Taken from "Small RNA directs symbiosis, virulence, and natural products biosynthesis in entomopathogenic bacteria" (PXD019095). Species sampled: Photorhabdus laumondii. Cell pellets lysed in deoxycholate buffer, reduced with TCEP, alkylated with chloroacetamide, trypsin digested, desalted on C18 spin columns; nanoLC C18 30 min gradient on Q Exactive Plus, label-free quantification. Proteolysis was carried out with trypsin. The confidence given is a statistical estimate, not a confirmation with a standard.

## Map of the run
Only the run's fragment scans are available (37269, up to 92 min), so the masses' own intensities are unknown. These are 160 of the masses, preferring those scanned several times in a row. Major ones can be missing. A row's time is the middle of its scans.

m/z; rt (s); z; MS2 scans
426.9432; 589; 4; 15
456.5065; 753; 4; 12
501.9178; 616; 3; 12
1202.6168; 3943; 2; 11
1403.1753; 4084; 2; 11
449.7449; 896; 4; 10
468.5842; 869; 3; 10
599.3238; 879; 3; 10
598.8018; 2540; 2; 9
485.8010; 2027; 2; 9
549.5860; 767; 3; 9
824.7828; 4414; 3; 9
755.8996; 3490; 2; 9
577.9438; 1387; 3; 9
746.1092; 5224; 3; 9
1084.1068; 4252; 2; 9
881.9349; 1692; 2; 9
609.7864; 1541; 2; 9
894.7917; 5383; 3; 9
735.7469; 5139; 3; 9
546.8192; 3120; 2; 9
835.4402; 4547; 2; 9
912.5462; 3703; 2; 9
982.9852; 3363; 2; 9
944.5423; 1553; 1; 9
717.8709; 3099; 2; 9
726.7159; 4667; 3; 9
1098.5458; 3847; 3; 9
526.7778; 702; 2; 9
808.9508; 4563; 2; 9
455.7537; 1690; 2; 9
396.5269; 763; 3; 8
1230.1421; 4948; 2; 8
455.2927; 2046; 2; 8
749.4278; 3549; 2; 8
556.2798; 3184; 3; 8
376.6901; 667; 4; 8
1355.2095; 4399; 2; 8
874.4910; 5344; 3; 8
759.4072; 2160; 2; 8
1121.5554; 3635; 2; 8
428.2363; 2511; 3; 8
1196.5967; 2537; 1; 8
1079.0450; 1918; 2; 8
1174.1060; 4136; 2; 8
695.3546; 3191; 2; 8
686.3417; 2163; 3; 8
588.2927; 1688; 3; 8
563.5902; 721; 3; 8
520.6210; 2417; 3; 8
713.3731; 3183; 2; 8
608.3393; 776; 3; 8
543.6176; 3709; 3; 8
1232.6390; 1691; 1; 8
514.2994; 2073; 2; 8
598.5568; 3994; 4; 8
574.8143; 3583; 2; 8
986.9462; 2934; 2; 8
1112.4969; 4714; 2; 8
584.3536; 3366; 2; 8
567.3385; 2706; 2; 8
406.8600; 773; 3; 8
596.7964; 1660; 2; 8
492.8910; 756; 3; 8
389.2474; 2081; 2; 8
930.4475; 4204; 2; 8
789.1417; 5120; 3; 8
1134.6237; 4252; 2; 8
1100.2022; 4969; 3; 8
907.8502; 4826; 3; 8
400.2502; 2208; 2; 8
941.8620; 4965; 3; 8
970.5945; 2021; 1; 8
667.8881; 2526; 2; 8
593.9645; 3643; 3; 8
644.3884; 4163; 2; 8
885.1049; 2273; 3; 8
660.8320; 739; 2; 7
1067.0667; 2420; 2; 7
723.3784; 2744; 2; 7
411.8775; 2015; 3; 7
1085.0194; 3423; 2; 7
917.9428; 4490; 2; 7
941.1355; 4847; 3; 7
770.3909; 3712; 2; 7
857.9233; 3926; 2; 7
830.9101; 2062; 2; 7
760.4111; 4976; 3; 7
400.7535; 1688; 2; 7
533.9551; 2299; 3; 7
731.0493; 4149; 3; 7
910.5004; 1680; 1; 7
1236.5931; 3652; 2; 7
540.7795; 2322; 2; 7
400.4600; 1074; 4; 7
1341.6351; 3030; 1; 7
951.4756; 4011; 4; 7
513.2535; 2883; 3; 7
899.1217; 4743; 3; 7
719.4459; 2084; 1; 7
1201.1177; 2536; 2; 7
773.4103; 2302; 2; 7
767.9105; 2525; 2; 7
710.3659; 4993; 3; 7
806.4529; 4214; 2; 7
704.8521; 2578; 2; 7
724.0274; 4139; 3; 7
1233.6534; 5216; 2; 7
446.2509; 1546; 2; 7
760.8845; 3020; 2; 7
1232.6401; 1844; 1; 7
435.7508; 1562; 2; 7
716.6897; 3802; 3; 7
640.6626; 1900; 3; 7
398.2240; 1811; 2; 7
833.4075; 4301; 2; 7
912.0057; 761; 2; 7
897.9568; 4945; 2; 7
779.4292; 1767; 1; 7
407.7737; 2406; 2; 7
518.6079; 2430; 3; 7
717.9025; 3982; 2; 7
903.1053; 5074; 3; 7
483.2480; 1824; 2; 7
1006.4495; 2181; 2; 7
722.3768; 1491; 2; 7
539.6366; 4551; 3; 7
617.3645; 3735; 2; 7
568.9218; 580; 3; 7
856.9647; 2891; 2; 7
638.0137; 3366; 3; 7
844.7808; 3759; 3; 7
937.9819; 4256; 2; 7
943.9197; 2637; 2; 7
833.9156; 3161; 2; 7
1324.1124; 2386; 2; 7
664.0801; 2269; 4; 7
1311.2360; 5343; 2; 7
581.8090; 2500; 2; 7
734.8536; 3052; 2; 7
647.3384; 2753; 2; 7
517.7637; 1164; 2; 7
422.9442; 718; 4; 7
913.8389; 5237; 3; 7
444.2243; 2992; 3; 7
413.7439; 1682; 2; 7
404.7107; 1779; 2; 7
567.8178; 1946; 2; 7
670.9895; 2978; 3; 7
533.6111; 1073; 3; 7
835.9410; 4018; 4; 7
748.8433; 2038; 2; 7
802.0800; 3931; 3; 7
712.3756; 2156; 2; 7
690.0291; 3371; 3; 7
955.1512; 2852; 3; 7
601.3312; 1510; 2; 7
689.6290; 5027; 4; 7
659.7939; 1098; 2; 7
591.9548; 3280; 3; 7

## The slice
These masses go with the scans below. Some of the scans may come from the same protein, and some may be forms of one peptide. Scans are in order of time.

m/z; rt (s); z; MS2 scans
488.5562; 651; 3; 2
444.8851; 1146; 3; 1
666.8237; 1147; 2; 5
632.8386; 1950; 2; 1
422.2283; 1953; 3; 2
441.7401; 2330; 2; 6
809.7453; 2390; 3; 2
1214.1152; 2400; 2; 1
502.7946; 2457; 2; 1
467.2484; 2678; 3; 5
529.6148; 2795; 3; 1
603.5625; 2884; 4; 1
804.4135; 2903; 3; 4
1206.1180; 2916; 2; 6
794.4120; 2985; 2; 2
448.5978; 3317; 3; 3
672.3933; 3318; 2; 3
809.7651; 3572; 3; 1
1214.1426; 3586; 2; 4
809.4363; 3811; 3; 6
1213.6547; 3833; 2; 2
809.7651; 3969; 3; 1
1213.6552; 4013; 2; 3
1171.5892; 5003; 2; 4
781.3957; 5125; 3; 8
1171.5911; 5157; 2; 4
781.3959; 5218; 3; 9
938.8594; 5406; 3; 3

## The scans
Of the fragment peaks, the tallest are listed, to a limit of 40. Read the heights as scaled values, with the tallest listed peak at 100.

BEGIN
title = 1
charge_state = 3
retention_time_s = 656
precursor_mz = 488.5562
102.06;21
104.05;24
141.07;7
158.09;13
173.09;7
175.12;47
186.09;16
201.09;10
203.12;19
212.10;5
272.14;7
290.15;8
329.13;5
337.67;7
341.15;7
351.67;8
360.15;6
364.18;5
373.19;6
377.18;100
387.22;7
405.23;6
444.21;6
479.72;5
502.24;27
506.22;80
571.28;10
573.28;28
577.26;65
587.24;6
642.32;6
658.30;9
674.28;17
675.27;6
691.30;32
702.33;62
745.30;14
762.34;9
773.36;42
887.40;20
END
Leading candidate: MVRDAEANAESDR
Confidence in the match: very high, 99%
Could also be: n/a
Source protein: Chaperone protein DnaK (dnaK, Q7N8Y4)
Annotated peaks:
175.12 y1
290.15 y2
377.18 y3
506.22 y4
577.26 y5
691.30 y6
762.34 y7
502.24 b4
573.28 b5
702.33 b6
351.67 b6^2+
773.36 b7
887.40 b8
444.21 b8^2+
479.72 b9^2+
158.09 y1-NH3
272.14 y2-H2O
360.15 y3-NH3
674.28 y6-NH3
745.30 y7-NH3
658.30 y12-NH3^2+
203.12 a2
173.09 int AE-CO
186.09 int AN
201.09 int AE
102.06 imm E
104.05 imm M
675.27 y6-NH3 isotope

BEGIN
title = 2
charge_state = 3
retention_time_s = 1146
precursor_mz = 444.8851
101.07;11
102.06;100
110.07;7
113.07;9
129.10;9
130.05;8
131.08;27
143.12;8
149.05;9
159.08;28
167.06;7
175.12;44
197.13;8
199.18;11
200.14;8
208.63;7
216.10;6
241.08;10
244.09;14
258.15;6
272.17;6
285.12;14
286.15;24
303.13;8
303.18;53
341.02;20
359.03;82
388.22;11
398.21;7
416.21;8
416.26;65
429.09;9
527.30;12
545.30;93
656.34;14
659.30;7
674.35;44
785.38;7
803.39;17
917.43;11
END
Leading candidate: ASSGLNEEEIQR
Confidence in the match: very high, 99%
Could also be: n/a
Source protein: Chaperone protein DnaK (dnaK, Q7N8Y4)
Annotated peaks:
175.12 y1
303.18 y2
416.26 y3
208.63 y3^2+
545.30 y4
674.35 y5
803.39 y6
917.43 y7
159.08 b2
303.13 b4
416.21 b5
659.30 b7
286.15 y2-NH3
527.30 y4-H2O
656.34 y5-H2O
785.38 y6-H2O
285.12 b4-H2O
398.21 b5-H2O
131.08 a2
388.22 a5
216.10 int NE-CO
244.09 int NE
258.15 int SGL
101.07 imm Q
102.06 imm E

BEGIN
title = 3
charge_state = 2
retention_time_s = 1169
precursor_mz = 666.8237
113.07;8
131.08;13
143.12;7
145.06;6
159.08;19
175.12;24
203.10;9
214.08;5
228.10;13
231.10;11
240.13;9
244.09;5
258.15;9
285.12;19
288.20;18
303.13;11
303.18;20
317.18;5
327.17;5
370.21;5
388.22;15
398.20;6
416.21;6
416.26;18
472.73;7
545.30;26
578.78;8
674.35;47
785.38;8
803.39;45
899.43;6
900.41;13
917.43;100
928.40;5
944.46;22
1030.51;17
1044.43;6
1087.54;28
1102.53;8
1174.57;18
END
Same neutral mass as scan 2, in a different charge state and at about the same time. Recurring here: scan 2's b5, y1, y2, y3, y4, y5, y6 and y7.
Leading candidate: ASSGLNEEEIQR
Confidence in the match: very high, 99%
Could also be: n/a
Source protein: Chaperone protein DnaK (dnaK, Q7N8Y4)
Annotated peaks:
175.12 y1
303.18 y2
416.26 y3
545.30 y4
674.35 y5
803.39 y6
917.43 y7
1030.51 y8
1087.54 y9
1174.57 y10
159.08 b2
303.13 b4
416.21 b5
785.38 y6-H2O
899.43 y7-H2O
900.41 y7-NH3
578.78 y10-H2O^2+
228.10 b3-H2O
285.12 b4-H2O
398.20 b5-H2O
131.08 a2
388.22 a5
145.06 int SG
240.13 int SGL-H2O
244.09 int NE
258.15 int SGL

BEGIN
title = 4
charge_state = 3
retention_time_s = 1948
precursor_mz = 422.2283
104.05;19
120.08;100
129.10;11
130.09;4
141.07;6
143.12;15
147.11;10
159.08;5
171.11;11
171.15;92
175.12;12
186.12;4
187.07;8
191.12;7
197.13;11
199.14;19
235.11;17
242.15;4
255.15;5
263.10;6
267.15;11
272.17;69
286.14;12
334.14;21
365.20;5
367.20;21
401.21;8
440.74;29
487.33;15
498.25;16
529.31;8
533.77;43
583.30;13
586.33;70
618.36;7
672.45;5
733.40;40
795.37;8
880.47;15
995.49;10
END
Leading candidate: VVADFFGKEPR
Confidence in the match: very high, 99%
Could also be: n/a
Source protein: Chaperone protein DnaK (dnaK, Q7N8Y4)
Annotated peaks:
175.12 y1
272.17 y2
401.21 y3
529.31 y4
586.33 y5
733.40 y6
367.20 y6^2+
880.47 y7
440.74 y7^2+
995.49 y8
498.25 y8^2+
533.77 y9^2+
583.30 y10^2+
199.14 b2
255.15 y2-NH3
171.15 a2
143.12 int VA-CO
159.08 int AD-CO
171.11 int VA
186.12 int GK
187.07 int AD
235.11 int DF-CO
263.10 int DF
286.14 int VAD
334.14 int ADF
120.08 imm F

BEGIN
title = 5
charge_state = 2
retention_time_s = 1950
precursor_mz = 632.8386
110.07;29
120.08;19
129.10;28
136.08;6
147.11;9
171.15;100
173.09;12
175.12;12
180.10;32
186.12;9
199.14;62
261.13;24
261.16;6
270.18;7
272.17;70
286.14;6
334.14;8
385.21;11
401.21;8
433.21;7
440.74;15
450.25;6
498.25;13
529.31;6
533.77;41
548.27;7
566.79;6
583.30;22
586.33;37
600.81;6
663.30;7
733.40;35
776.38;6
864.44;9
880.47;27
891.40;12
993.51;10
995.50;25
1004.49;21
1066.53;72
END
Same neutral mass as scan 4, in a different charge state and at about the same time. The peaks in common include that scan's y5, y6, y7, y7^2+, y8, y8^2+, y9^2+ and y10^2+.
Leading candidate: VVADFFGKEPR
Confidence in the match: very high, 99%
Could also be: n/a
Source protein: Chaperone protein DnaK (dnaK, Q7N8Y4)
Annotated peaks:
175.12 y1
272.17 y2
401.21 y3
529.31 y4
586.33 y5
733.40 y6
880.47 y7
440.74 y7^2+
995.50 y8
498.25 y8^2+
1066.53 y9
533.77 y9^2+
583.30 y10^2+
199.14 b2
270.18 b3
385.21 b4
993.51 b9
171.15 a2
186.12 int GK
286.14 int VAD
334.14 int ADF
433.21 int VADF
120.08 imm F
Further peaks fit a co-eluting peptide: IM[+15.9949]IDLDGTENK, 2+, precursor 632.81. Ions: y1 147.11, b2 261.13, y2 261.16, y5 548.27, y6 663.30, y7 776.38, y8 891.40, y9 1004.49

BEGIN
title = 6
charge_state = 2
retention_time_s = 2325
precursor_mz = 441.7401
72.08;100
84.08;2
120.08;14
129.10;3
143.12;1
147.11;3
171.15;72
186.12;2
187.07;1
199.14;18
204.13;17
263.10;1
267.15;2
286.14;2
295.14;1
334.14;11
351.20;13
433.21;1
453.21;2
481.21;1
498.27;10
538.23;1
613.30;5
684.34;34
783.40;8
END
Against scan 5, this peptide measures about 382.20 Da lighter. Shared peaks include that scan's b2. Shifted by that mass: scan 5's y4 to 147.11 (y1 here), y5 to 204.13 (y2 here), y6 to 351.20 (y3 here), y7 to 498.27 (y4 here), y8 to 613.30 (y5 here).
Leading candidate: VVADFFGK
Confidence in the match: very high, 99%
Could also be: n/a
Source protein: Chaperone protein DnaK (dnaK, Q7N8Y4)
Annotated peaks:
147.11 y1
204.13 y2
351.20 y3
498.27 y4
613.30 y5
684.34 y6
783.40 y7
199.14 b2
129.10 y1-H2O
186.12 y2-H2O
171.15 a2
187.07 int AD
263.10 int DF
267.15 int FF-CO
286.14 int VAD
295.14 int FF
334.14 int ADF
433.21 int VADF
481.21 int ADFF
72.08 imm V
84.08 imm K-NH3
120.08 imm F

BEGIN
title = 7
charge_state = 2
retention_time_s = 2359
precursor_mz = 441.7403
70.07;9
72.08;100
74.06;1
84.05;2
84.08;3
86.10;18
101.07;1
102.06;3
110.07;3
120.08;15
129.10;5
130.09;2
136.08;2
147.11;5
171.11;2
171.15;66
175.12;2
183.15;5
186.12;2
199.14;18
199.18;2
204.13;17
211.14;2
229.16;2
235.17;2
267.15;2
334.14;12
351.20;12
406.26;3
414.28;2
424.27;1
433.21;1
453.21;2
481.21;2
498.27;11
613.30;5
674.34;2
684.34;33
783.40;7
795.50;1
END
The same precursor as scan 6. The peaks in common include that scan's b2, y1, y2, y3, y4, y5, y6 and y7.
Leading candidate: VVADFFGK
Confidence in the match: very high, 99%
Could also be: n/a
Source protein: Chaperone protein DnaK (dnaK, Q7N8Y4)
Annotated peaks:
147.11 y1
204.13 y2
351.20 y3
498.27 y4
613.30 y5
684.34 y6
783.40 y7
199.14 b2
129.10 y1-H2O
130.09 y1-NH3
186.12 y2-H2O
171.15 a2
171.11 int VA
334.14 int ADF
433.21 int VADF
481.21 int ADFF
72.08 imm V
84.08 imm K-NH3
120.08 imm F

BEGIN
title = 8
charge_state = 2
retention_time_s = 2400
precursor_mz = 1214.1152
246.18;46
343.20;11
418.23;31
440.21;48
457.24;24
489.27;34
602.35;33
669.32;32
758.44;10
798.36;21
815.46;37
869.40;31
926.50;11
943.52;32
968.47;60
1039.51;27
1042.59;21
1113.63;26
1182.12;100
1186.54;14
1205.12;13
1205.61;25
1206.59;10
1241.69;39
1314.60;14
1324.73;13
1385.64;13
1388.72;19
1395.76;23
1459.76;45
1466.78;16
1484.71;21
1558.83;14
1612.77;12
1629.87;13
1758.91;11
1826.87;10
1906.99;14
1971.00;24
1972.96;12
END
Leading candidate: KDVNPDEAVAM[+15.9949]GAAVQGGVLAGDVK
Confidence in the match: very high, 99%
Could also be: n/a
Source protein: Chaperone protein DnaK (dnaK, Q7N8Y4)
Annotated peaks:
246.18 y2
418.23 y4
489.27 y5
602.35 y6
758.44 y8
815.46 y9
943.52 y10
1042.59 y11
1113.63 y12
1241.69 y14
1388.72 y15
1459.76 y16
1558.83 y17
1629.87 y18
1758.91 y19
1971.00 y21
343.20 b3
457.24 b4
669.32 b6
798.36 b7
869.40 b8
968.47 b9
1039.51 b10
1186.54 b11
1314.60 b13
1385.64 b14
1484.71 b15
1612.77 b16
926.50 y10-NH3
1324.73 y15-CH4SO
1395.76 y16-CH4SO
1906.99 y21-CH4SO
440.21 b4-NH3
1182.12 precursor-CH4SO^2+
1205.12 precursor-H2O^2+
1205.61 precursor-NH3^2+

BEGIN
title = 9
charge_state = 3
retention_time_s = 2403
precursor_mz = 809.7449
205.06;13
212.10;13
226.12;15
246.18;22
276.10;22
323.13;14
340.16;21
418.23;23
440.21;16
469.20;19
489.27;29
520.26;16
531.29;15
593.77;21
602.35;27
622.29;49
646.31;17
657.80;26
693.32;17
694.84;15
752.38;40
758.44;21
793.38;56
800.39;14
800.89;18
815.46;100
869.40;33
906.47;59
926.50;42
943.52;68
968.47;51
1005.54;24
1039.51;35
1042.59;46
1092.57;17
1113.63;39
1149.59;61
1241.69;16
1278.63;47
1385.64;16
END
The same neutral mass as scan 8, at another charge and at about the same time. The peaks in common include that scan's y5, y6, y8, y9, y10, y11, y12 and y14.
Leading candidate: KDVNPDEAVAM[+15.9949]GAAVQGGVLAGDVK
Confidence in the match: very high, 99%
Could also be: n/a
Source protein: Chaperone protein DnaK (dnaK, Q7N8Y4)
Annotated peaks:
246.18 y2
418.23 y4
489.27 y5
602.35 y6
758.44 y8
815.46 y9
943.52 y10
1042.59 y11
1113.63 y12
1241.69 y14
869.40 b8
968.47 b9
1039.51 b10
520.26 b10^2+
593.77 b11^2+
622.29 b12^2+
657.80 b13^2+
1385.64 b14
693.32 b14^2+
926.50 y10-NH3
226.12 b2-H2O
440.21 b4-NH3
205.06 int M[+15.9949]G
212.10 int NP
276.10 int AM[+15.9949]G

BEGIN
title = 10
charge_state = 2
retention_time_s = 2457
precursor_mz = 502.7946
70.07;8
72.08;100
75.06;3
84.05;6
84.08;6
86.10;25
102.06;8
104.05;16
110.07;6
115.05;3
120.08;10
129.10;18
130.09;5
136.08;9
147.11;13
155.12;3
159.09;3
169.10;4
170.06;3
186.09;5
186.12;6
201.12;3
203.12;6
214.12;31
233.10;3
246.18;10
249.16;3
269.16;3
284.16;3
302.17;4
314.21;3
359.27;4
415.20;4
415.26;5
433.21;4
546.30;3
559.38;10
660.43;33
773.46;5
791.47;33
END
Leading candidate: GGVMTSLIVK
Confidence in the match: very high, 99%
Could also be: n/a
Source protein: Chaperone protein DnaK (dnaK, Q7N8Y4)
Annotated peaks:
147.11 y1
246.18 y2
359.27 y3
559.38 y5
660.43 y6
791.47 y7
115.05 b2
214.12 b3
129.10 y1-H2O
130.09 y1-NH3
773.46 y7-H2O
186.12 a3
201.12 int SL
233.10 int MT
284.16 int TSL-H2O
302.17 int TSL
314.21 int SLI
415.26 int TSLI
433.21 int MTSL
72.08 imm V
84.08 imm K-NH3
86.10 imm L/I
104.05 imm M

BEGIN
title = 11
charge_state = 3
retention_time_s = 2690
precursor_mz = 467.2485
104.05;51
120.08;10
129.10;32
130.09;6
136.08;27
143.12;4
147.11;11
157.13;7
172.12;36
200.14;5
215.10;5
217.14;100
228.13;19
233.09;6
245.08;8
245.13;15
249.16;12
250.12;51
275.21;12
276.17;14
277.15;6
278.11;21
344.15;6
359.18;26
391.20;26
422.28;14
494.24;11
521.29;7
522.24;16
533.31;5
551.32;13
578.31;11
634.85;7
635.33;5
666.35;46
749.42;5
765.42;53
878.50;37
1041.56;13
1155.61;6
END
Leading candidate: MINYLVDEFKK
Confidence in the match: very high, 99%
Could also be: n/a
Source protein: Chaperone protein DnaK (dnaK, Q7N8Y4)
Annotated peaks:
147.11 y1
275.21 y2
422.28 y3
551.32 y4
666.35 y5
765.42 y6
878.50 y7
1041.56 y8
521.29 y8^2+
1155.61 y9
578.31 y9^2+
634.85 y10^2+
245.13 b2
359.18 b3
522.24 b4
129.10 y1-H2O
130.09 y1-NH3
533.31 y4-H2O
217.14 a2
494.24 a4
200.14 int IN-CO
215.10 int VD
228.13 int IN
245.08 int DE
249.16 int YL-CO
250.12 int NY-CO
276.17 int FK
277.15 int YL
278.11 int NY
344.15 int VDE
391.20 int INY
104.05 imm M
120.08 imm F
136.08 imm Y

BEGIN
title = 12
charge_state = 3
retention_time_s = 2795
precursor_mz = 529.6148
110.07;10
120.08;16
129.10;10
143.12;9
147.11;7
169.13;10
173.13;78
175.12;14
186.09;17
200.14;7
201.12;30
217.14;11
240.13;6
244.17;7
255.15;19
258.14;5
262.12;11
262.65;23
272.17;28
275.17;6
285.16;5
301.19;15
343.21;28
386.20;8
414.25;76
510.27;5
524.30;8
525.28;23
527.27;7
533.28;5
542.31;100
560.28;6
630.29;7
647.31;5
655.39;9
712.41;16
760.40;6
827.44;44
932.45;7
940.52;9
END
Leading candidate: SLGQFNLDGIQAAPR
Confidence in the match: very high, 99%
Could also be: n/a
Source protein: Chaperone protein DnaK (dnaK, Q7N8Y4)
Annotated peaks:
175.12 y1
272.17 y2
343.21 y3
414.25 y4
542.31 y5
655.39 y6
712.41 y7
827.44 y8
940.52 y9
201.12 b2
258.14 b3
386.20 b4
533.28 b5
647.31 b6
760.40 b7
932.45 b9
255.15 y2-NH3
525.28 y5-NH3
240.13 b3-H2O
630.29 b6-NH3
173.13 a2
186.09 int GQ
262.12 int FN
120.08 imm F

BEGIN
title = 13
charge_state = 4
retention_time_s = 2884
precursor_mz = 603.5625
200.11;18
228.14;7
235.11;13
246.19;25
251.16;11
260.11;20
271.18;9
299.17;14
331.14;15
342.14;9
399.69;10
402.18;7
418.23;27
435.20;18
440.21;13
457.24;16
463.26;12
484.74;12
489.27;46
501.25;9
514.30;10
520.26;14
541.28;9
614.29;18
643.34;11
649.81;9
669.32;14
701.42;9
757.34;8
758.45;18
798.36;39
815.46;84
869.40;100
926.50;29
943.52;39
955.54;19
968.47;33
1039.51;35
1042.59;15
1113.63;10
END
Compared with scan 9, this peptide measures about 15.99 Da lighter. The peaks in common include scan 9's b10^2+, y4, y5, y8, y9, y10, y11 and y12. Shifted by that mass, divided by the ion's charge: scan 9's b12^2+ to 614.29, b13^2+ to 649.81.
Leading candidate: KDVNPDEAVAMGAAVQGGVLAGDVK
Confidence in the match: very high, 99%
Could also be: n/a
Source protein: Chaperone protein DnaK (dnaK, Q7N8Y4)
Annotated peaks:
418.23 y4
489.27 y5
701.42 y7
758.45 y8
815.46 y9
943.52 y10
1042.59 y11
1113.63 y12
457.24 b4
669.32 b6
798.36 b7
399.69 b7^2+
869.40 b8
435.20 b8^2+
968.47 b9
484.74 b9^2+
1039.51 b10
520.26 b10^2+
614.29 b12^2+
649.81 b13^2+
926.50 y10-NH3
463.26 y10-H2O^2+
440.21 b4-NH3
260.11 int AMG
299.17 int AVQ
331.14 int AMGA
342.14 int PDE

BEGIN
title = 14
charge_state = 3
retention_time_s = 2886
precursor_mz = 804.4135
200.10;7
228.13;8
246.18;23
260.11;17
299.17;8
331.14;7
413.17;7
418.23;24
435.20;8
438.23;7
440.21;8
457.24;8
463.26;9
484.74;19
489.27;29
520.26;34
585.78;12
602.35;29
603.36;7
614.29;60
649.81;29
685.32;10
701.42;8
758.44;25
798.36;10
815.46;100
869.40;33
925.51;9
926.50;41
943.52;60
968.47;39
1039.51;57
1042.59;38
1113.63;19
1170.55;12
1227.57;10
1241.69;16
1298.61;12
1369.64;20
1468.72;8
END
The same neutral mass as scan 13, in a different charge state and at about the same time. Recurring here: scan 13's y4, y5, y7, y8, y9, y10, y11 and y12.
Leading candidate: KDVNPDEAVAMGAAVQGGVLAGDVK
Confidence in the match: very high, 99%
Could also be: n/a
Source protein: Chaperone protein DnaK (dnaK, Q7N8Y4)
Annotated peaks:
246.18 y2
418.23 y4
489.27 y5
602.35 y6
701.42 y7
758.44 y8
815.46 y9
943.52 y10
1042.59 y11
1113.63 y12
1241.69 y14
457.24 b4
798.36 b7
869.40 b8
435.20 b8^2+
968.47 b9
484.74 b9^2+
1039.51 b10
520.26 b10^2+
1170.55 b11
585.78 b11^2+
1227.57 b12
614.29 b12^2+
1298.61 b13
649.81 b13^2+
1369.64 b14
685.32 b14^2+
1468.72 b15
925.51 y10-H2O
926.50 y10-NH3
463.26 y10-H2O^2+
440.21 b4-NH3
200.10 int GAA
228.13 int VQ
260.11 int AMG
299.17 int AVQ
331.14 int AMGA
413.17 int PDEA
603.36 y6 isotope

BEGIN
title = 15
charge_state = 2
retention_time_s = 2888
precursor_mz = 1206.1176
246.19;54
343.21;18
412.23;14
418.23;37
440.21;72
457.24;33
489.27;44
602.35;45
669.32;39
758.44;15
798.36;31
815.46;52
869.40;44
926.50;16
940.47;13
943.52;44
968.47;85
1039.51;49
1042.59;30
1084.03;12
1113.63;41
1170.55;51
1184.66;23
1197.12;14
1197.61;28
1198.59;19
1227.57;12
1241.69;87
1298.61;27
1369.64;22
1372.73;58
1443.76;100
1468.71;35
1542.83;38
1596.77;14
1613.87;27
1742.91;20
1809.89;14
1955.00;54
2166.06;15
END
Same neutral mass as scan 13, at another charge and at about the same time. Recurring here: that scan's b10, y4, y5, y8, y9, y10, y11 and y12.
Leading candidate: KDVNPDEAVAMGAAVQGGVLAGDVK
Confidence in the match: very high, 99%
Could also be: n/a
Source protein: Chaperone protein DnaK (dnaK, Q7N8Y4)
Annotated peaks:
418.23 y4
489.27 y5
602.35 y6
758.44 y8
815.46 y9
943.52 y10
1042.59 y11
1113.63 y12
1184.66 y13
1241.69 y14
1372.73 y15
1443.76 y16
1542.83 y17
1613.87 y18
1742.91 y19
1955.00 y21
457.24 b4
669.32 b6
798.36 b7
869.40 b8
968.47 b9
1039.51 b10
1170.55 b11
1227.57 b12
1298.61 b13
1369.64 b14
1468.71 b15
1596.77 b16
1809.89 b19
2166.06 b23
926.50 y10-NH3
440.21 b4-NH3
940.47 a9
1197.12 precursor-H2O^2+
1197.61 precursor-NH3^2+

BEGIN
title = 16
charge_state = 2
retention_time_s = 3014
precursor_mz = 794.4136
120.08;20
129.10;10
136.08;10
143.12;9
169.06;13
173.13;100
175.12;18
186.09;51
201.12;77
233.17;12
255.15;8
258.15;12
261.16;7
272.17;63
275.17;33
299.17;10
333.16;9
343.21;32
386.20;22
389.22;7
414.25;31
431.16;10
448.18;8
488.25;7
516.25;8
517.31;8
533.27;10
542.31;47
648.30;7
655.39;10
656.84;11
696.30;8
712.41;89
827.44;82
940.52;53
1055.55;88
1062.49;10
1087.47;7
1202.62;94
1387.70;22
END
Relative to scan 12, this peptide measures about 0.99 Da heavier. The peaks in common include scan 12's y2, y3, y4, y5, y6, y7, y8 and y9. Moved by the same mass: scan 12's b6 to 648.30.
Leading candidate: SLGQFN[+0.9840]LDGIQAAPR
Confidence in the match: very high, 99%
Could also be: n/a
Source protein: Chaperone protein DnaK (dnaK, Q7N8Y4)
Annotated peaks:
175.12 y1
272.17 y2
343.21 y3
414.25 y4
542.31 y5
655.39 y6
712.41 y7
827.44 y8
940.52 y9
1055.55 y10
1202.62 y11
1387.70 y13
201.12 b2
258.15 b3
386.20 b4
533.27 b5
648.30 b6
255.15 y2-NH3
656.84 y12-H2O^2+
516.25 b5-NH3
173.13 a2
186.09 int GQ
299.17 int LGQ
333.16 int GQF
448.18 int GQFN[+0.9840]
120.08 imm F

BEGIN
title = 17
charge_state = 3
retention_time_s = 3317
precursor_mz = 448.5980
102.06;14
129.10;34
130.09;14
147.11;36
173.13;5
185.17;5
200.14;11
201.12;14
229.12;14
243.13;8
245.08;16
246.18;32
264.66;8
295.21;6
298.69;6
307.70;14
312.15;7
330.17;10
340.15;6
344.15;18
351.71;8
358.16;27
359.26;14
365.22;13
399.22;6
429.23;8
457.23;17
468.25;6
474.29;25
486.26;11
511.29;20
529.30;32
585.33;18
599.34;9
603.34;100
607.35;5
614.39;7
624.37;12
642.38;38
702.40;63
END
Leading candidate: AKLESLVEDLVK
Confidence in the match: very high, 99%
Could also be: n/a
Source protein: Chaperone protein DnaK (dnaK, Q7N8Y4)
Annotated peaks:
147.11 y1
246.18 y2
359.26 y3
474.29 y4
603.34 y5
702.40 y6
351.71 y6^2+
200.14 b2
529.30 b5
642.38 b6
599.34 b11^2+
129.10 y1-H2O
130.09 y1-NH3
585.33 y5-H2O
295.21 b3-H2O
511.29 b5-H2O
624.37 b6-H2O
614.39 a6
173.13 int SL-CO
201.12 int SL
229.12 int VE
243.13 int LE
245.08 int ED
312.15 int LES-H2O
330.17 int LES
340.15 int EDL-H2O
344.15 int VED
358.16 int EDL
429.23 int ESLV
457.23 int LVED
102.06 imm E

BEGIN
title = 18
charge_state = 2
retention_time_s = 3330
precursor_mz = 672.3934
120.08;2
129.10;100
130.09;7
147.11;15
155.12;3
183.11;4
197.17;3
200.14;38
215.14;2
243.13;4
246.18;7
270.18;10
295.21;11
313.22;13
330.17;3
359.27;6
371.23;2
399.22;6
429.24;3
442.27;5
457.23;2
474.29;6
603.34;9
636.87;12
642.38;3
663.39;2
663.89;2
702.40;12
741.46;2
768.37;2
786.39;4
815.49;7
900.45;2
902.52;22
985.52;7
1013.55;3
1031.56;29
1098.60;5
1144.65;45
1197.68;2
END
Same neutral mass as scan 17, at another charge and at about the same time. The peaks in common include that scan's b2, b6, y1, y2, y3, y4, y5 and y6.
Leading candidate: AKLESLVEDLVK
Confidence in the match: very high, 99%
Could also be: n/a
Source protein: Chaperone protein DnaK (dnaK, Q7N8Y4)
Annotated peaks:
147.11 y1
246.18 y2
359.27 y3
474.29 y4
603.34 y5
702.40 y6
815.49 y7
902.52 y8
1031.56 y9
1144.65 y10
636.87 y11^2+
200.14 b2
313.22 b3
442.27 b4
642.38 b6
371.23 b7^2+
985.52 b9
1098.60 b10
1197.68 b11
129.10 y1-H2O
130.09 y1-NH3
1013.55 y9-H2O
183.11 b2-NH3
295.21 b3-H2O
663.39 precursor-H2O^2+
215.14 int LE-CO
243.13 int LE
330.17 int LES
429.24 int ESLV
457.23 int LVED
663.89 precursor-H2O^2+ isotope

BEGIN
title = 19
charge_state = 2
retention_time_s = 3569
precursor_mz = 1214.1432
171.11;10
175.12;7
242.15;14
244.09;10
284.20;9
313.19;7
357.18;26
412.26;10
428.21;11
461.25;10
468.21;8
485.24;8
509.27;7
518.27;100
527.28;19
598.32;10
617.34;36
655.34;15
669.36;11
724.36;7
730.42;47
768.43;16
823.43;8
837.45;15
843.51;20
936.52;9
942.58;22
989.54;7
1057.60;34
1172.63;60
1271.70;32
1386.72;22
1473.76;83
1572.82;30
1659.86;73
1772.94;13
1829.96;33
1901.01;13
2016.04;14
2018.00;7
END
Leading candidate: VALQDAGLSVSDVN[+0.9840]DVILVGGQTR
Confidence in the match: very high, 99%
Could also be: n/a
Source protein: Chaperone protein DnaK (dnaK, Q7N8Y4)
Annotated peaks:
175.12 y1
461.25 y4
518.27 y5
617.34 y6
730.42 y7
843.51 y8
942.58 y9
1057.60 y10
1172.63 y11
1271.70 y12
1386.72 y13
1473.76 y14
1572.82 y15
1659.86 y16
1772.94 y17
1829.96 y18
1901.01 y19
2016.04 y20
171.11 b2
284.20 b3
412.26 b4
527.28 b5
598.32 b6
655.34 b7
768.43 b8
509.27 b5-H2O
837.45 b9-H2O
936.52 b10-H2O
242.15 int LQ
244.09 int QD
313.19 int ALQ
357.18 int LQD
428.21 int ALQD

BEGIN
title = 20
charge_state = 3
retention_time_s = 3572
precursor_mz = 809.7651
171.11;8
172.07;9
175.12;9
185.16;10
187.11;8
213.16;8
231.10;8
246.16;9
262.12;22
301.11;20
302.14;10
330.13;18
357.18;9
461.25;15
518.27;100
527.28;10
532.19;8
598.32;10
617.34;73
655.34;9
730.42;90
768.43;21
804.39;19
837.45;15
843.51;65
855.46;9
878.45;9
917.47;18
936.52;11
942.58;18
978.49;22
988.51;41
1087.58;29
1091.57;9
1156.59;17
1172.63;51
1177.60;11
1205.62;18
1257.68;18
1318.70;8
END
Same neutral mass as scan 19, at another charge and at about the same time. The peaks in common include scan 19's y1, y4, y5, y6, y7, y8, y9 and y11.
Leading candidate: VALQDAGLSVSDVN[+0.9840]DVILVGGQTR
Confidence in the match: high, 95%
Could also be: n/a
Source protein: Chaperone protein DnaK (dnaK, Q7N8Y4)
Annotated peaks:
175.12 y1
461.25 y4
518.27 y5
617.34 y6
730.42 y7
843.51 y8
942.58 y9
1172.63 y11
171.11 b2
527.28 b5
598.32 b6
655.34 b7
768.43 b8
855.46 b9
1156.59 b12
837.45 b9-H2O
936.52 b10-H2O
185.16 int VI-CO
187.11 int SV
213.16 int VI
302.14 int VSD
330.13 int DVN[+0.9840]
357.18 int LQD

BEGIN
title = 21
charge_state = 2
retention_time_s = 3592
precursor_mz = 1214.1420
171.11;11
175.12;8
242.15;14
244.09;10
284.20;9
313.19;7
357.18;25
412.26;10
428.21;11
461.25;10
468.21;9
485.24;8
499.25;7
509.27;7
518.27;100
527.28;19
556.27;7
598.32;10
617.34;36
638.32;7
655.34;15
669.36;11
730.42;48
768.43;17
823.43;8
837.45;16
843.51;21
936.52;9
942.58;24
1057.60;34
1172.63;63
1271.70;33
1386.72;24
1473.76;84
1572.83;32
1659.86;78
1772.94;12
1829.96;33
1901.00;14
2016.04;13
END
Same precursor as scan 19 and at about the same time. The peaks in common include scan 19's y13, y14, y15, y16, y17, y18, y19 and y20.
Leading candidate: VALQDAGLSVSDVN[+0.9840]DVILVGGQTR
Confidence in the match: very high, 99%
Could also be: n/a
Source protein: Chaperone protein DnaK (dnaK, Q7N8Y4)
Annotated peaks:
175.12 y1
461.25 y4
518.27 y5
617.34 y6
730.42 y7
843.51 y8
942.58 y9
1057.60 y10
1172.63 y11
1271.70 y12
1386.72 y13
1473.76 y14
1572.83 y15
1659.86 y16
1772.94 y17
1829.96 y18
1901.00 y19
2016.04 y20
171.11 b2
284.20 b3
412.26 b4
527.28 b5
598.32 b6
655.34 b7
768.43 b8
509.27 b5-H2O
638.32 b7-NH3
837.45 b9-H2O
936.52 b10-H2O
242.15 int LQ
244.09 int QD
313.19 int ALQ
357.18 int LQD
428.21 int ALQD

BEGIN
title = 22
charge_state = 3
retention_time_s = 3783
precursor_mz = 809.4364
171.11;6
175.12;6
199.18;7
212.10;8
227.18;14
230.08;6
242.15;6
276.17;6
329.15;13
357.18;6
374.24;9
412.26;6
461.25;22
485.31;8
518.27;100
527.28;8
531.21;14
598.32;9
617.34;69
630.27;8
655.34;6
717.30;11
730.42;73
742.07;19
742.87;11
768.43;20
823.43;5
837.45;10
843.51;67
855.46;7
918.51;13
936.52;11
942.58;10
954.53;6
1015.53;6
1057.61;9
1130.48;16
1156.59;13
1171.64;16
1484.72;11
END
Against scan 21, the neutral mass is about 0.98 Da lighter. Recurring here: that scan's y1, y4, y5, y6, y7, y8, y9 and y10. Moved by the same mass: that scan's y11 to 1171.64.
Leading candidate: VALQDAGLSVSDVNDVILVGGQTR
Confidence in the match: very high, 99%
Could also be: n/a
Source protein: Chaperone protein DnaK (dnaK, Q7N8Y4)
Annotated peaks:
175.12 y1
276.17 y2
461.25 y4
518.27 y5
617.34 y6
730.42 y7
843.51 y8
942.58 y9
1057.61 y10
1171.64 y11
171.11 b2
412.26 b4
527.28 b5
598.32 b6
655.34 b7
768.43 b8
855.46 b9
954.53 b10
1156.59 b12
1484.72 b15
837.45 b9-H2O
936.52 b10-H2O
199.18 int IL-CO
227.18 int IL
230.08 int ND
242.15 int LQ
329.15 int DVN
357.18 int LQD

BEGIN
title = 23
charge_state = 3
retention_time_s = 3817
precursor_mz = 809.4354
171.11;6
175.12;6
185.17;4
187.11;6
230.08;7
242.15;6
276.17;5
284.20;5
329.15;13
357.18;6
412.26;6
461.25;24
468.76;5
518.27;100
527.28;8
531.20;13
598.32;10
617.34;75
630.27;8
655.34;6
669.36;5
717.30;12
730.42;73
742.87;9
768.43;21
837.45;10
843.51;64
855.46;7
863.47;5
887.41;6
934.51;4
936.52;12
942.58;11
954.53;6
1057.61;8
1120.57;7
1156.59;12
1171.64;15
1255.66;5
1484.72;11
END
Same precursor as scan 22. Shared peaks include that scan's y4, y5, y6, y7, y8, y9, y10 and y11.
Leading candidate: VALQDAGLSVSDVNDVILVGGQTR
Confidence in the match: very high, 99%
Could also be: n/a
Source protein: Chaperone protein DnaK (dnaK, Q7N8Y4)
Annotated peaks:
175.12 y1
276.17 y2
461.25 y4
518.27 y5
617.34 y6
730.42 y7
843.51 y8
942.58 y9
1057.61 y10
1171.64 y11
171.11 b2
284.20 b3
412.26 b4
527.28 b5
598.32 b6
655.34 b7
768.43 b8
855.46 b9
954.53 b10
1156.59 b12
1255.66 b13
1484.72 b15
837.45 b9-H2O
936.52 b10-H2O
187.11 int SV
230.08 int ND
242.15 int LQ
329.15 int DVN
357.18 int LQD

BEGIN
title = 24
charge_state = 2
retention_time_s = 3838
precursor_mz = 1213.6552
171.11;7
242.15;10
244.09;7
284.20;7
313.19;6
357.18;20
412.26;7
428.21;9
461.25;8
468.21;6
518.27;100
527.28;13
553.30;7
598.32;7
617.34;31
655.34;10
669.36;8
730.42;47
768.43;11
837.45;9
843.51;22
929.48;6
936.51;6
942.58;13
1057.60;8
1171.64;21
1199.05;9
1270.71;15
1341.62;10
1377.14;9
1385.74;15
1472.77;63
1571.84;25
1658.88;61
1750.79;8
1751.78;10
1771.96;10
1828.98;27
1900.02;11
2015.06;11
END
Same neutral mass as scan 22, at another charge. Recurring here: scan 22's y4, y5, y6, y7, y8, y9, y10 and y11.
Leading candidate: VALQDAGLSVSDVNDVILVGGQTR
Confidence in the match: very high, 99%
Could also be: n/a
Source protein: Chaperone protein DnaK (dnaK, Q7N8Y4)
Annotated peaks:
461.25 y4
518.27 y5
617.34 y6
730.42 y7
843.51 y8
942.58 y9
1057.60 y10
1171.64 y11
1270.71 y12
1385.74 y13
1472.77 y14
1571.84 y15
1658.88 y16
1771.96 y17
1828.98 y18
1900.02 y19
2015.06 y20
171.11 b2
284.20 b3
412.26 b4
527.28 b5
598.32 b6
655.34 b7
768.43 b8
837.45 b9-H2O
936.51 b10-H2O
242.15 int LQ
244.09 int QD
313.19 int ALQ
357.18 int LQD
428.21 int ALQD

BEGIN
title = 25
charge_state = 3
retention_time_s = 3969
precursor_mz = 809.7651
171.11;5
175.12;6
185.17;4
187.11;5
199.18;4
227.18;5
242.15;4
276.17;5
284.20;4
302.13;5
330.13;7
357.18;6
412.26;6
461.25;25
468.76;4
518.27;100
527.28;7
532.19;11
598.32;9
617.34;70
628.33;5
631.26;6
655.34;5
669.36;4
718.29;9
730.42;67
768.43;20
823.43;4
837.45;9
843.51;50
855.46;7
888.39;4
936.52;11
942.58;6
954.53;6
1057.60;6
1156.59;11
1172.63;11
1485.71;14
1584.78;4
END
The same precursor as scan 20, but 7 min later. Shared peaks include that scan's y1, y4, y5, y6, y7, y8, y9 and y11.
Leading candidate: VALQDAGLSVSDVN[+0.9840]DVILVGGQTR
Confidence in the match: very high, 99%
Could also be: n/a
Source protein: Chaperone protein DnaK (dnaK, Q7N8Y4)
Annotated peaks:
175.12 y1
276.17 y2
461.25 y4
518.27 y5
617.34 y6
730.42 y7
843.51 y8
942.58 y9
1057.60 y10
1172.63 y11
171.11 b2
284.20 b3
412.26 b4
527.28 b5
598.32 b6
655.34 b7
768.43 b8
855.46 b9
954.53 b10
1156.59 b12
1485.71 b15
1584.78 b16
837.45 b9-H2O
936.52 b10-H2O
187.11 int SV
199.18 int IL-CO
227.18 int IL
242.15 int LQ
302.13 int VSD
330.13 int DVN[+0.9840]
357.18 int LQD

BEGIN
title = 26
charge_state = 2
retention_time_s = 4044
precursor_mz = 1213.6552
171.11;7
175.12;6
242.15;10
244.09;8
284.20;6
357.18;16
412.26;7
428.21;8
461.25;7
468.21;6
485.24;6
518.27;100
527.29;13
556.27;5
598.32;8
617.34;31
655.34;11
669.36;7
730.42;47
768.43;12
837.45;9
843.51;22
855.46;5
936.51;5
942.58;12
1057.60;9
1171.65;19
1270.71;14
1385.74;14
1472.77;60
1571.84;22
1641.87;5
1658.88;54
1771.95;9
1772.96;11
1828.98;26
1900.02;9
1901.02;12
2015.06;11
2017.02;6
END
The same precursor as scan 24, but 3 min later. Shared peaks include that scan's y13, y14, y15, y16, y17, y18, y19 and y20.
Leading candidate: VALQDAGLSVSDVNDVILVGGQTR
Confidence in the match: very high, 99%
Could also be: n/a
Source protein: Chaperone protein DnaK (dnaK, Q7N8Y4)
Annotated peaks:
175.12 y1
461.25 y4
518.27 y5
617.34 y6
730.42 y7
843.51 y8
942.58 y9
1057.60 y10
1171.65 y11
1270.71 y12
1385.74 y13
1472.77 y14
1571.84 y15
1658.88 y16
1771.95 y17
1828.98 y18
1900.02 y19
2015.06 y20
171.11 b2
284.20 b3
412.26 b4
527.29 b5
598.32 b6
655.34 b7
768.43 b8
855.46 b9
837.45 b9-H2O
936.51 b10-H2O
242.15 int LQ
244.09 int QD
357.18 int LQD
428.21 int ALQD
1772.96 y17 isotope
1901.02 y19 isotope

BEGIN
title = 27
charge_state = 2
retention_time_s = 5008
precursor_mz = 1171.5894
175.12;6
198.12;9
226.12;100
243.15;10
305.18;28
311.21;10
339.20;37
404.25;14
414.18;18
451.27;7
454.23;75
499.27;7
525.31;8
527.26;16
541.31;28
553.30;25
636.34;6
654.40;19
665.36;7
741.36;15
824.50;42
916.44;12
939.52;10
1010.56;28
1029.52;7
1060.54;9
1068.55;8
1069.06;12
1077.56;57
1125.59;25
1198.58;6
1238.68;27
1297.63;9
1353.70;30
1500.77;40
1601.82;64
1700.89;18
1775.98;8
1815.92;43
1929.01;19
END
Leading candidate: GMPQIDVTFDIDADGILHVSAK
Confidence in the match: very high, 99%
Could also be: n/a
Source protein: Chaperone protein DnaK (dnaK, Q7N8Y4)
Annotated peaks:
305.18 y3
404.25 y4
541.31 y5
824.50 y8
939.52 y9
1010.56 y10
1125.59 y11
1238.68 y12
1353.70 y13
1500.77 y14
1601.82 y15
1700.89 y16
1815.92 y17
1929.01 y18
1077.56 y20^2+
414.18 b4
527.26 b5
741.36 b7
1068.55 y20-H2O^2+
499.27 a5
198.12 int PQ-CO
226.12 int PQ
339.20 int PQI
454.23 int PQID
553.30 int PQIDV
1069.06 y20-H2O^2+ isotope

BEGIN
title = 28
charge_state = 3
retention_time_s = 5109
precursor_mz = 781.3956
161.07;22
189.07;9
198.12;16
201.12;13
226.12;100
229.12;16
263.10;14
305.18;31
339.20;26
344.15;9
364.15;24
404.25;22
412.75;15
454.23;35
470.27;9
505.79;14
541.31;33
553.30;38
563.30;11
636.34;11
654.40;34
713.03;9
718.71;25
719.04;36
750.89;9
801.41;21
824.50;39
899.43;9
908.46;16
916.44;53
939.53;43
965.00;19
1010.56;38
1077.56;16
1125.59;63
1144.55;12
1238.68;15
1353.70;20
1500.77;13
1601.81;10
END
Same neutral mass as scan 27, in a different charge state, but 2 min later. Recurring here: that scan's y9, y10, y11, y12, y13, y14, y15 and y20^2+.
Leading candidate: GMPQIDVTFDIDADGILHVSAK
Confidence in the match: very high, 99%
Could also be: n/a
Source protein: Chaperone protein DnaK (dnaK, Q7N8Y4)
Annotated peaks:
305.18 y3
404.25 y4
541.31 y5
824.50 y8
412.75 y8^2+
939.53 y9
470.27 y9^2+
1010.56 y10
505.79 y10^2+
1125.59 y11
563.30 y11^2+
1238.68 y12
1353.70 y13
1500.77 y14
750.89 y14^2+
1601.81 y15
801.41 y15^2+
908.46 y17^2+
965.00 y18^2+
1077.56 y20^2+
718.71 y20^3+
189.07 b2
201.12 y2-NH3
161.07 a2
198.12 int PQ-CO
226.12 int PQ
229.12 int ID
263.10 int FD
339.20 int PQI
344.15 int DID
364.15 int TFD
454.23 int PQID
553.30 int PQIDV
719.04 y20^3+ isotope

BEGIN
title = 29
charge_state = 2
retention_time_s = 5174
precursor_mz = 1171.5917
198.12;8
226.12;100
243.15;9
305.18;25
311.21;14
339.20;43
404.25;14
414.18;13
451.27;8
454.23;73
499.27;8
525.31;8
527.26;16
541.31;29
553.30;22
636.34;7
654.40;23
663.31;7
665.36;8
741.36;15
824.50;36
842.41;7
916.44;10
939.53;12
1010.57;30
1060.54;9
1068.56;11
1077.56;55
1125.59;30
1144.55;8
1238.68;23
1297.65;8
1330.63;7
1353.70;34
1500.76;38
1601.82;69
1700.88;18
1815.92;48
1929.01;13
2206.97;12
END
Same neutral mass as scan 28, in a different charge state. The peaks in common include scan 28's y9, y10, y11, y12, y13, y14, y15 and y20^2+.
Leading candidate: GMPQIDVTFDIDADGILHVSAK
Confidence in the match: very high, 99%
Could also be: n/a
Source protein: Chaperone protein DnaK (dnaK, Q7N8Y4)
Annotated peaks:
305.18 y3
404.25 y4
541.31 y5
824.50 y8
939.53 y9
1010.57 y10
1125.59 y11
1238.68 y12
1353.70 y13
1500.76 y14
1601.82 y15
1700.88 y16
1815.92 y17
1929.01 y18
1077.56 y20^2+
414.18 b4
527.26 b5
741.36 b7
842.41 b8
1068.56 y20-H2O^2+
499.27 a5
198.12 int PQ-CO
226.12 int PQ
339.20 int PQI
454.23 int PQID
553.30 int PQIDV

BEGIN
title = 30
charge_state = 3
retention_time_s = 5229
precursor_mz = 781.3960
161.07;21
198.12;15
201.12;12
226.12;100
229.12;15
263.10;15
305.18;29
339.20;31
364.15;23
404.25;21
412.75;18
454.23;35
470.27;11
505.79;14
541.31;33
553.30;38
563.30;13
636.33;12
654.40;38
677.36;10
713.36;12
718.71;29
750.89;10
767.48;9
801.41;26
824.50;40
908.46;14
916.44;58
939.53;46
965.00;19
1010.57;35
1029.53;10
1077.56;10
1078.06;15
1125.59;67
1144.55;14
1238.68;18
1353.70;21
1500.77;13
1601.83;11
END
Same precursor as scan 28, but 2 min later. Recurring here: that scan's y14, y14^2+, y15, y15^2+, y17^2+, y18^2+, y20^2+ and y20^3+.
Leading candidate: GMPQIDVTFDIDADGILHVSAK
Confidence in the match: very high, 99%
Could also be: n/a
Source protein: Chaperone protein DnaK (dnaK, Q7N8Y4)
Annotated peaks:
305.18 y3
404.25 y4
541.31 y5
767.48 y7
824.50 y8
412.75 y8^2+
939.53 y9
470.27 y9^2+
1010.57 y10
505.79 y10^2+
1125.59 y11
563.30 y11^2+
1238.68 y12
1353.70 y13
677.36 y13^2+
1500.77 y14
750.89 y14^2+
1601.83 y15
801.41 y15^2+
908.46 y17^2+
965.00 y18^2+
1077.56 y20^2+
718.71 y20^3+
201.12 y2-NH3
161.07 a2
198.12 int PQ-CO
226.12 int PQ
229.12 int ID
263.10 int FD
339.20 int PQI
364.15 int TFD
454.23 int PQID
553.30 int PQIDV
1078.06 y20^2+ isotope

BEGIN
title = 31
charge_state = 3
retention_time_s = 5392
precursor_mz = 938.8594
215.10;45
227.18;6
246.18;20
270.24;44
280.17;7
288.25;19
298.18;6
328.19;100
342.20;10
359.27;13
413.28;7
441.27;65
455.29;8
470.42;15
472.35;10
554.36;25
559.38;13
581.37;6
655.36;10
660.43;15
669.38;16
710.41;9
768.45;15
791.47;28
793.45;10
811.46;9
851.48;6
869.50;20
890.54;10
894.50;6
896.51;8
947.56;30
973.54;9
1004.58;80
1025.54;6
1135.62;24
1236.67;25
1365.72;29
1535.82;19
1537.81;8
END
Relative to scan 10, the neutral mass is about 1809.98 Da heavier. Recurring here: scan 10's y2, y3, y5, y6 and y7.
Leading candidate: DVLLLDVTPLSLGIETMGGVMTSLIVK
Confidence in the match: very high, 99%
Could also be: n/a
Source protein: Chaperone protein DnaK (dnaK, Q7N8Y4)
Annotated peaks:
246.18 y2
359.27 y3
472.35 y4
559.38 y5
660.43 y6
791.47 y7
890.54 y8
947.56 y9
1004.58 y10
1135.62 y11
1236.67 y12
1365.72 y13
1535.82 y15
973.54 y19^2+
215.10 b2
328.19 b3
441.27 b4
554.36 b5
669.38 b6
768.45 b7
869.50 b8
851.48 b8-H2O
413.28 a4
227.18 int LL
280.17 int VTP-H2O
298.18 int VTP
342.20 int LLD
455.29 int LLLD
581.37 int PLSLGI

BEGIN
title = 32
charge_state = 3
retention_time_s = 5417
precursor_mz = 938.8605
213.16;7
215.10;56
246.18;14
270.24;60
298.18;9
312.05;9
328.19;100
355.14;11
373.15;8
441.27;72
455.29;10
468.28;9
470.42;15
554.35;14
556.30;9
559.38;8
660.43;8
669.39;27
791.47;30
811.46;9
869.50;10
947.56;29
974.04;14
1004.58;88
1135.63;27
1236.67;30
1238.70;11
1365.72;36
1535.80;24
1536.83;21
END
The same precursor as scan 31 and at about the same time. Shared peaks include that scan's y6, y7, y9, y10, y11, y12, y13 and y15.
Leading candidate: DVLLLDVTPLSLGIETMGGVMTSLIVK
Confidence in the match: very high, 99%
Could also be: n/a
Source protein: Chaperone protein DnaK (dnaK, Q7N8Y4)
Annotated peaks:
246.18 y2
559.38 y5
660.43 y6
791.47 y7
947.56 y9
1004.58 y10
1135.63 y11
1236.67 y12
1365.72 y13
1535.80 y15
215.10 b2
328.19 b3
441.27 b4
554.35 b5
669.39 b6
869.50 b8
213.16 int VL
298.18 int VTP
455.29 int LLLD
468.28 int PLSLG
1536.83 y15 isotope

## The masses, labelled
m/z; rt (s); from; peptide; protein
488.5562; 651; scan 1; MVRDAEANAESDR; dnaK
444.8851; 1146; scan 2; ASSGLNEEEIQR; dnaK
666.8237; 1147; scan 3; ASSGLNEEEIQR; dnaK
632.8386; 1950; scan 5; VVADFFGKEPR; dnaK
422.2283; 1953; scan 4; VVADFFGKEPR; dnaK
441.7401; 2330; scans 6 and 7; VVADFFGK; dnaK
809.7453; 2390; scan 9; KDVNPDEAVAM[+15.9949]GAAVQGGVLAGDVK; dnaK
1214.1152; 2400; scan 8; KDVNPDEAVAM[+15.9949]GAAVQGGVLAGDVK; dnaK
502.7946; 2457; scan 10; GGVMTSLIVK; dnaK
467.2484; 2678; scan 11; MINYLVDEFKK; dnaK
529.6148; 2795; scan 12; SLGQFNLDGIQAAPR; dnaK
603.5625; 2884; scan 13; KDVNPDEAVAMGAAVQGGVLAGDVK; dnaK
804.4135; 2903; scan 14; KDVNPDEAVAMGAAVQGGVLAGDVK; dnaK
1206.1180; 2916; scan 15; KDVNPDEAVAMGAAVQGGVLAGDVK; dnaK
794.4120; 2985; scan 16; SLGQFN[+0.9840]LDGIQAAPR; dnaK
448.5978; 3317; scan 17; AKLESLVEDLVK; dnaK
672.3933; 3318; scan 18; AKLESLVEDLVK; dnaK
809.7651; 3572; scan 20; VALQDAGLSVSDVN[+0.9840]DVILVGGQTR; dnaK
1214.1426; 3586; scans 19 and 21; VALQDAGLSVSDVN[+0.9840]DVILVGGQTR; dnaK
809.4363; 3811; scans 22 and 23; VALQDAGLSVSDVNDVILVGGQTR; dnaK
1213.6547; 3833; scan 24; VALQDAGLSVSDVNDVILVGGQTR; dnaK
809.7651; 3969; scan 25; VALQDAGLSVSDVN[+0.9840]DVILVGGQTR; dnaK
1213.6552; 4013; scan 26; VALQDAGLSVSDVNDVILVGGQTR; dnaK
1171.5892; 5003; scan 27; GMPQIDVTFDIDADGILHVSAK; dnaK
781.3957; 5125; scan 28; GMPQIDVTFDIDADGILHVSAK; dnaK
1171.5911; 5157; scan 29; GMPQIDVTFDIDADGILHVSAK; dnaK
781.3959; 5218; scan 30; GMPQIDVTFDIDADGILHVSAK; dnaK
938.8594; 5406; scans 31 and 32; DVLLLDVTPLSLGIETMGGVMTSLIVK; dnaK

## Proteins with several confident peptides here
- Scans 1, 2, 3, 4, 5, 6, 7, 8, 9, 10, 11, 12, 13, 14, 15, 16, 17, 18, 19, 20, 21, 22, 23, 24, 25, 26, 27, 28, 29, 30, 31 and 32: 12 peptides of Chaperone protein DnaK (dnaK, Q7N8Y4). These scans cover residues 236-246, 303-314, 322-345, 352-414, 453-489 and 503-527 of its 636 residues.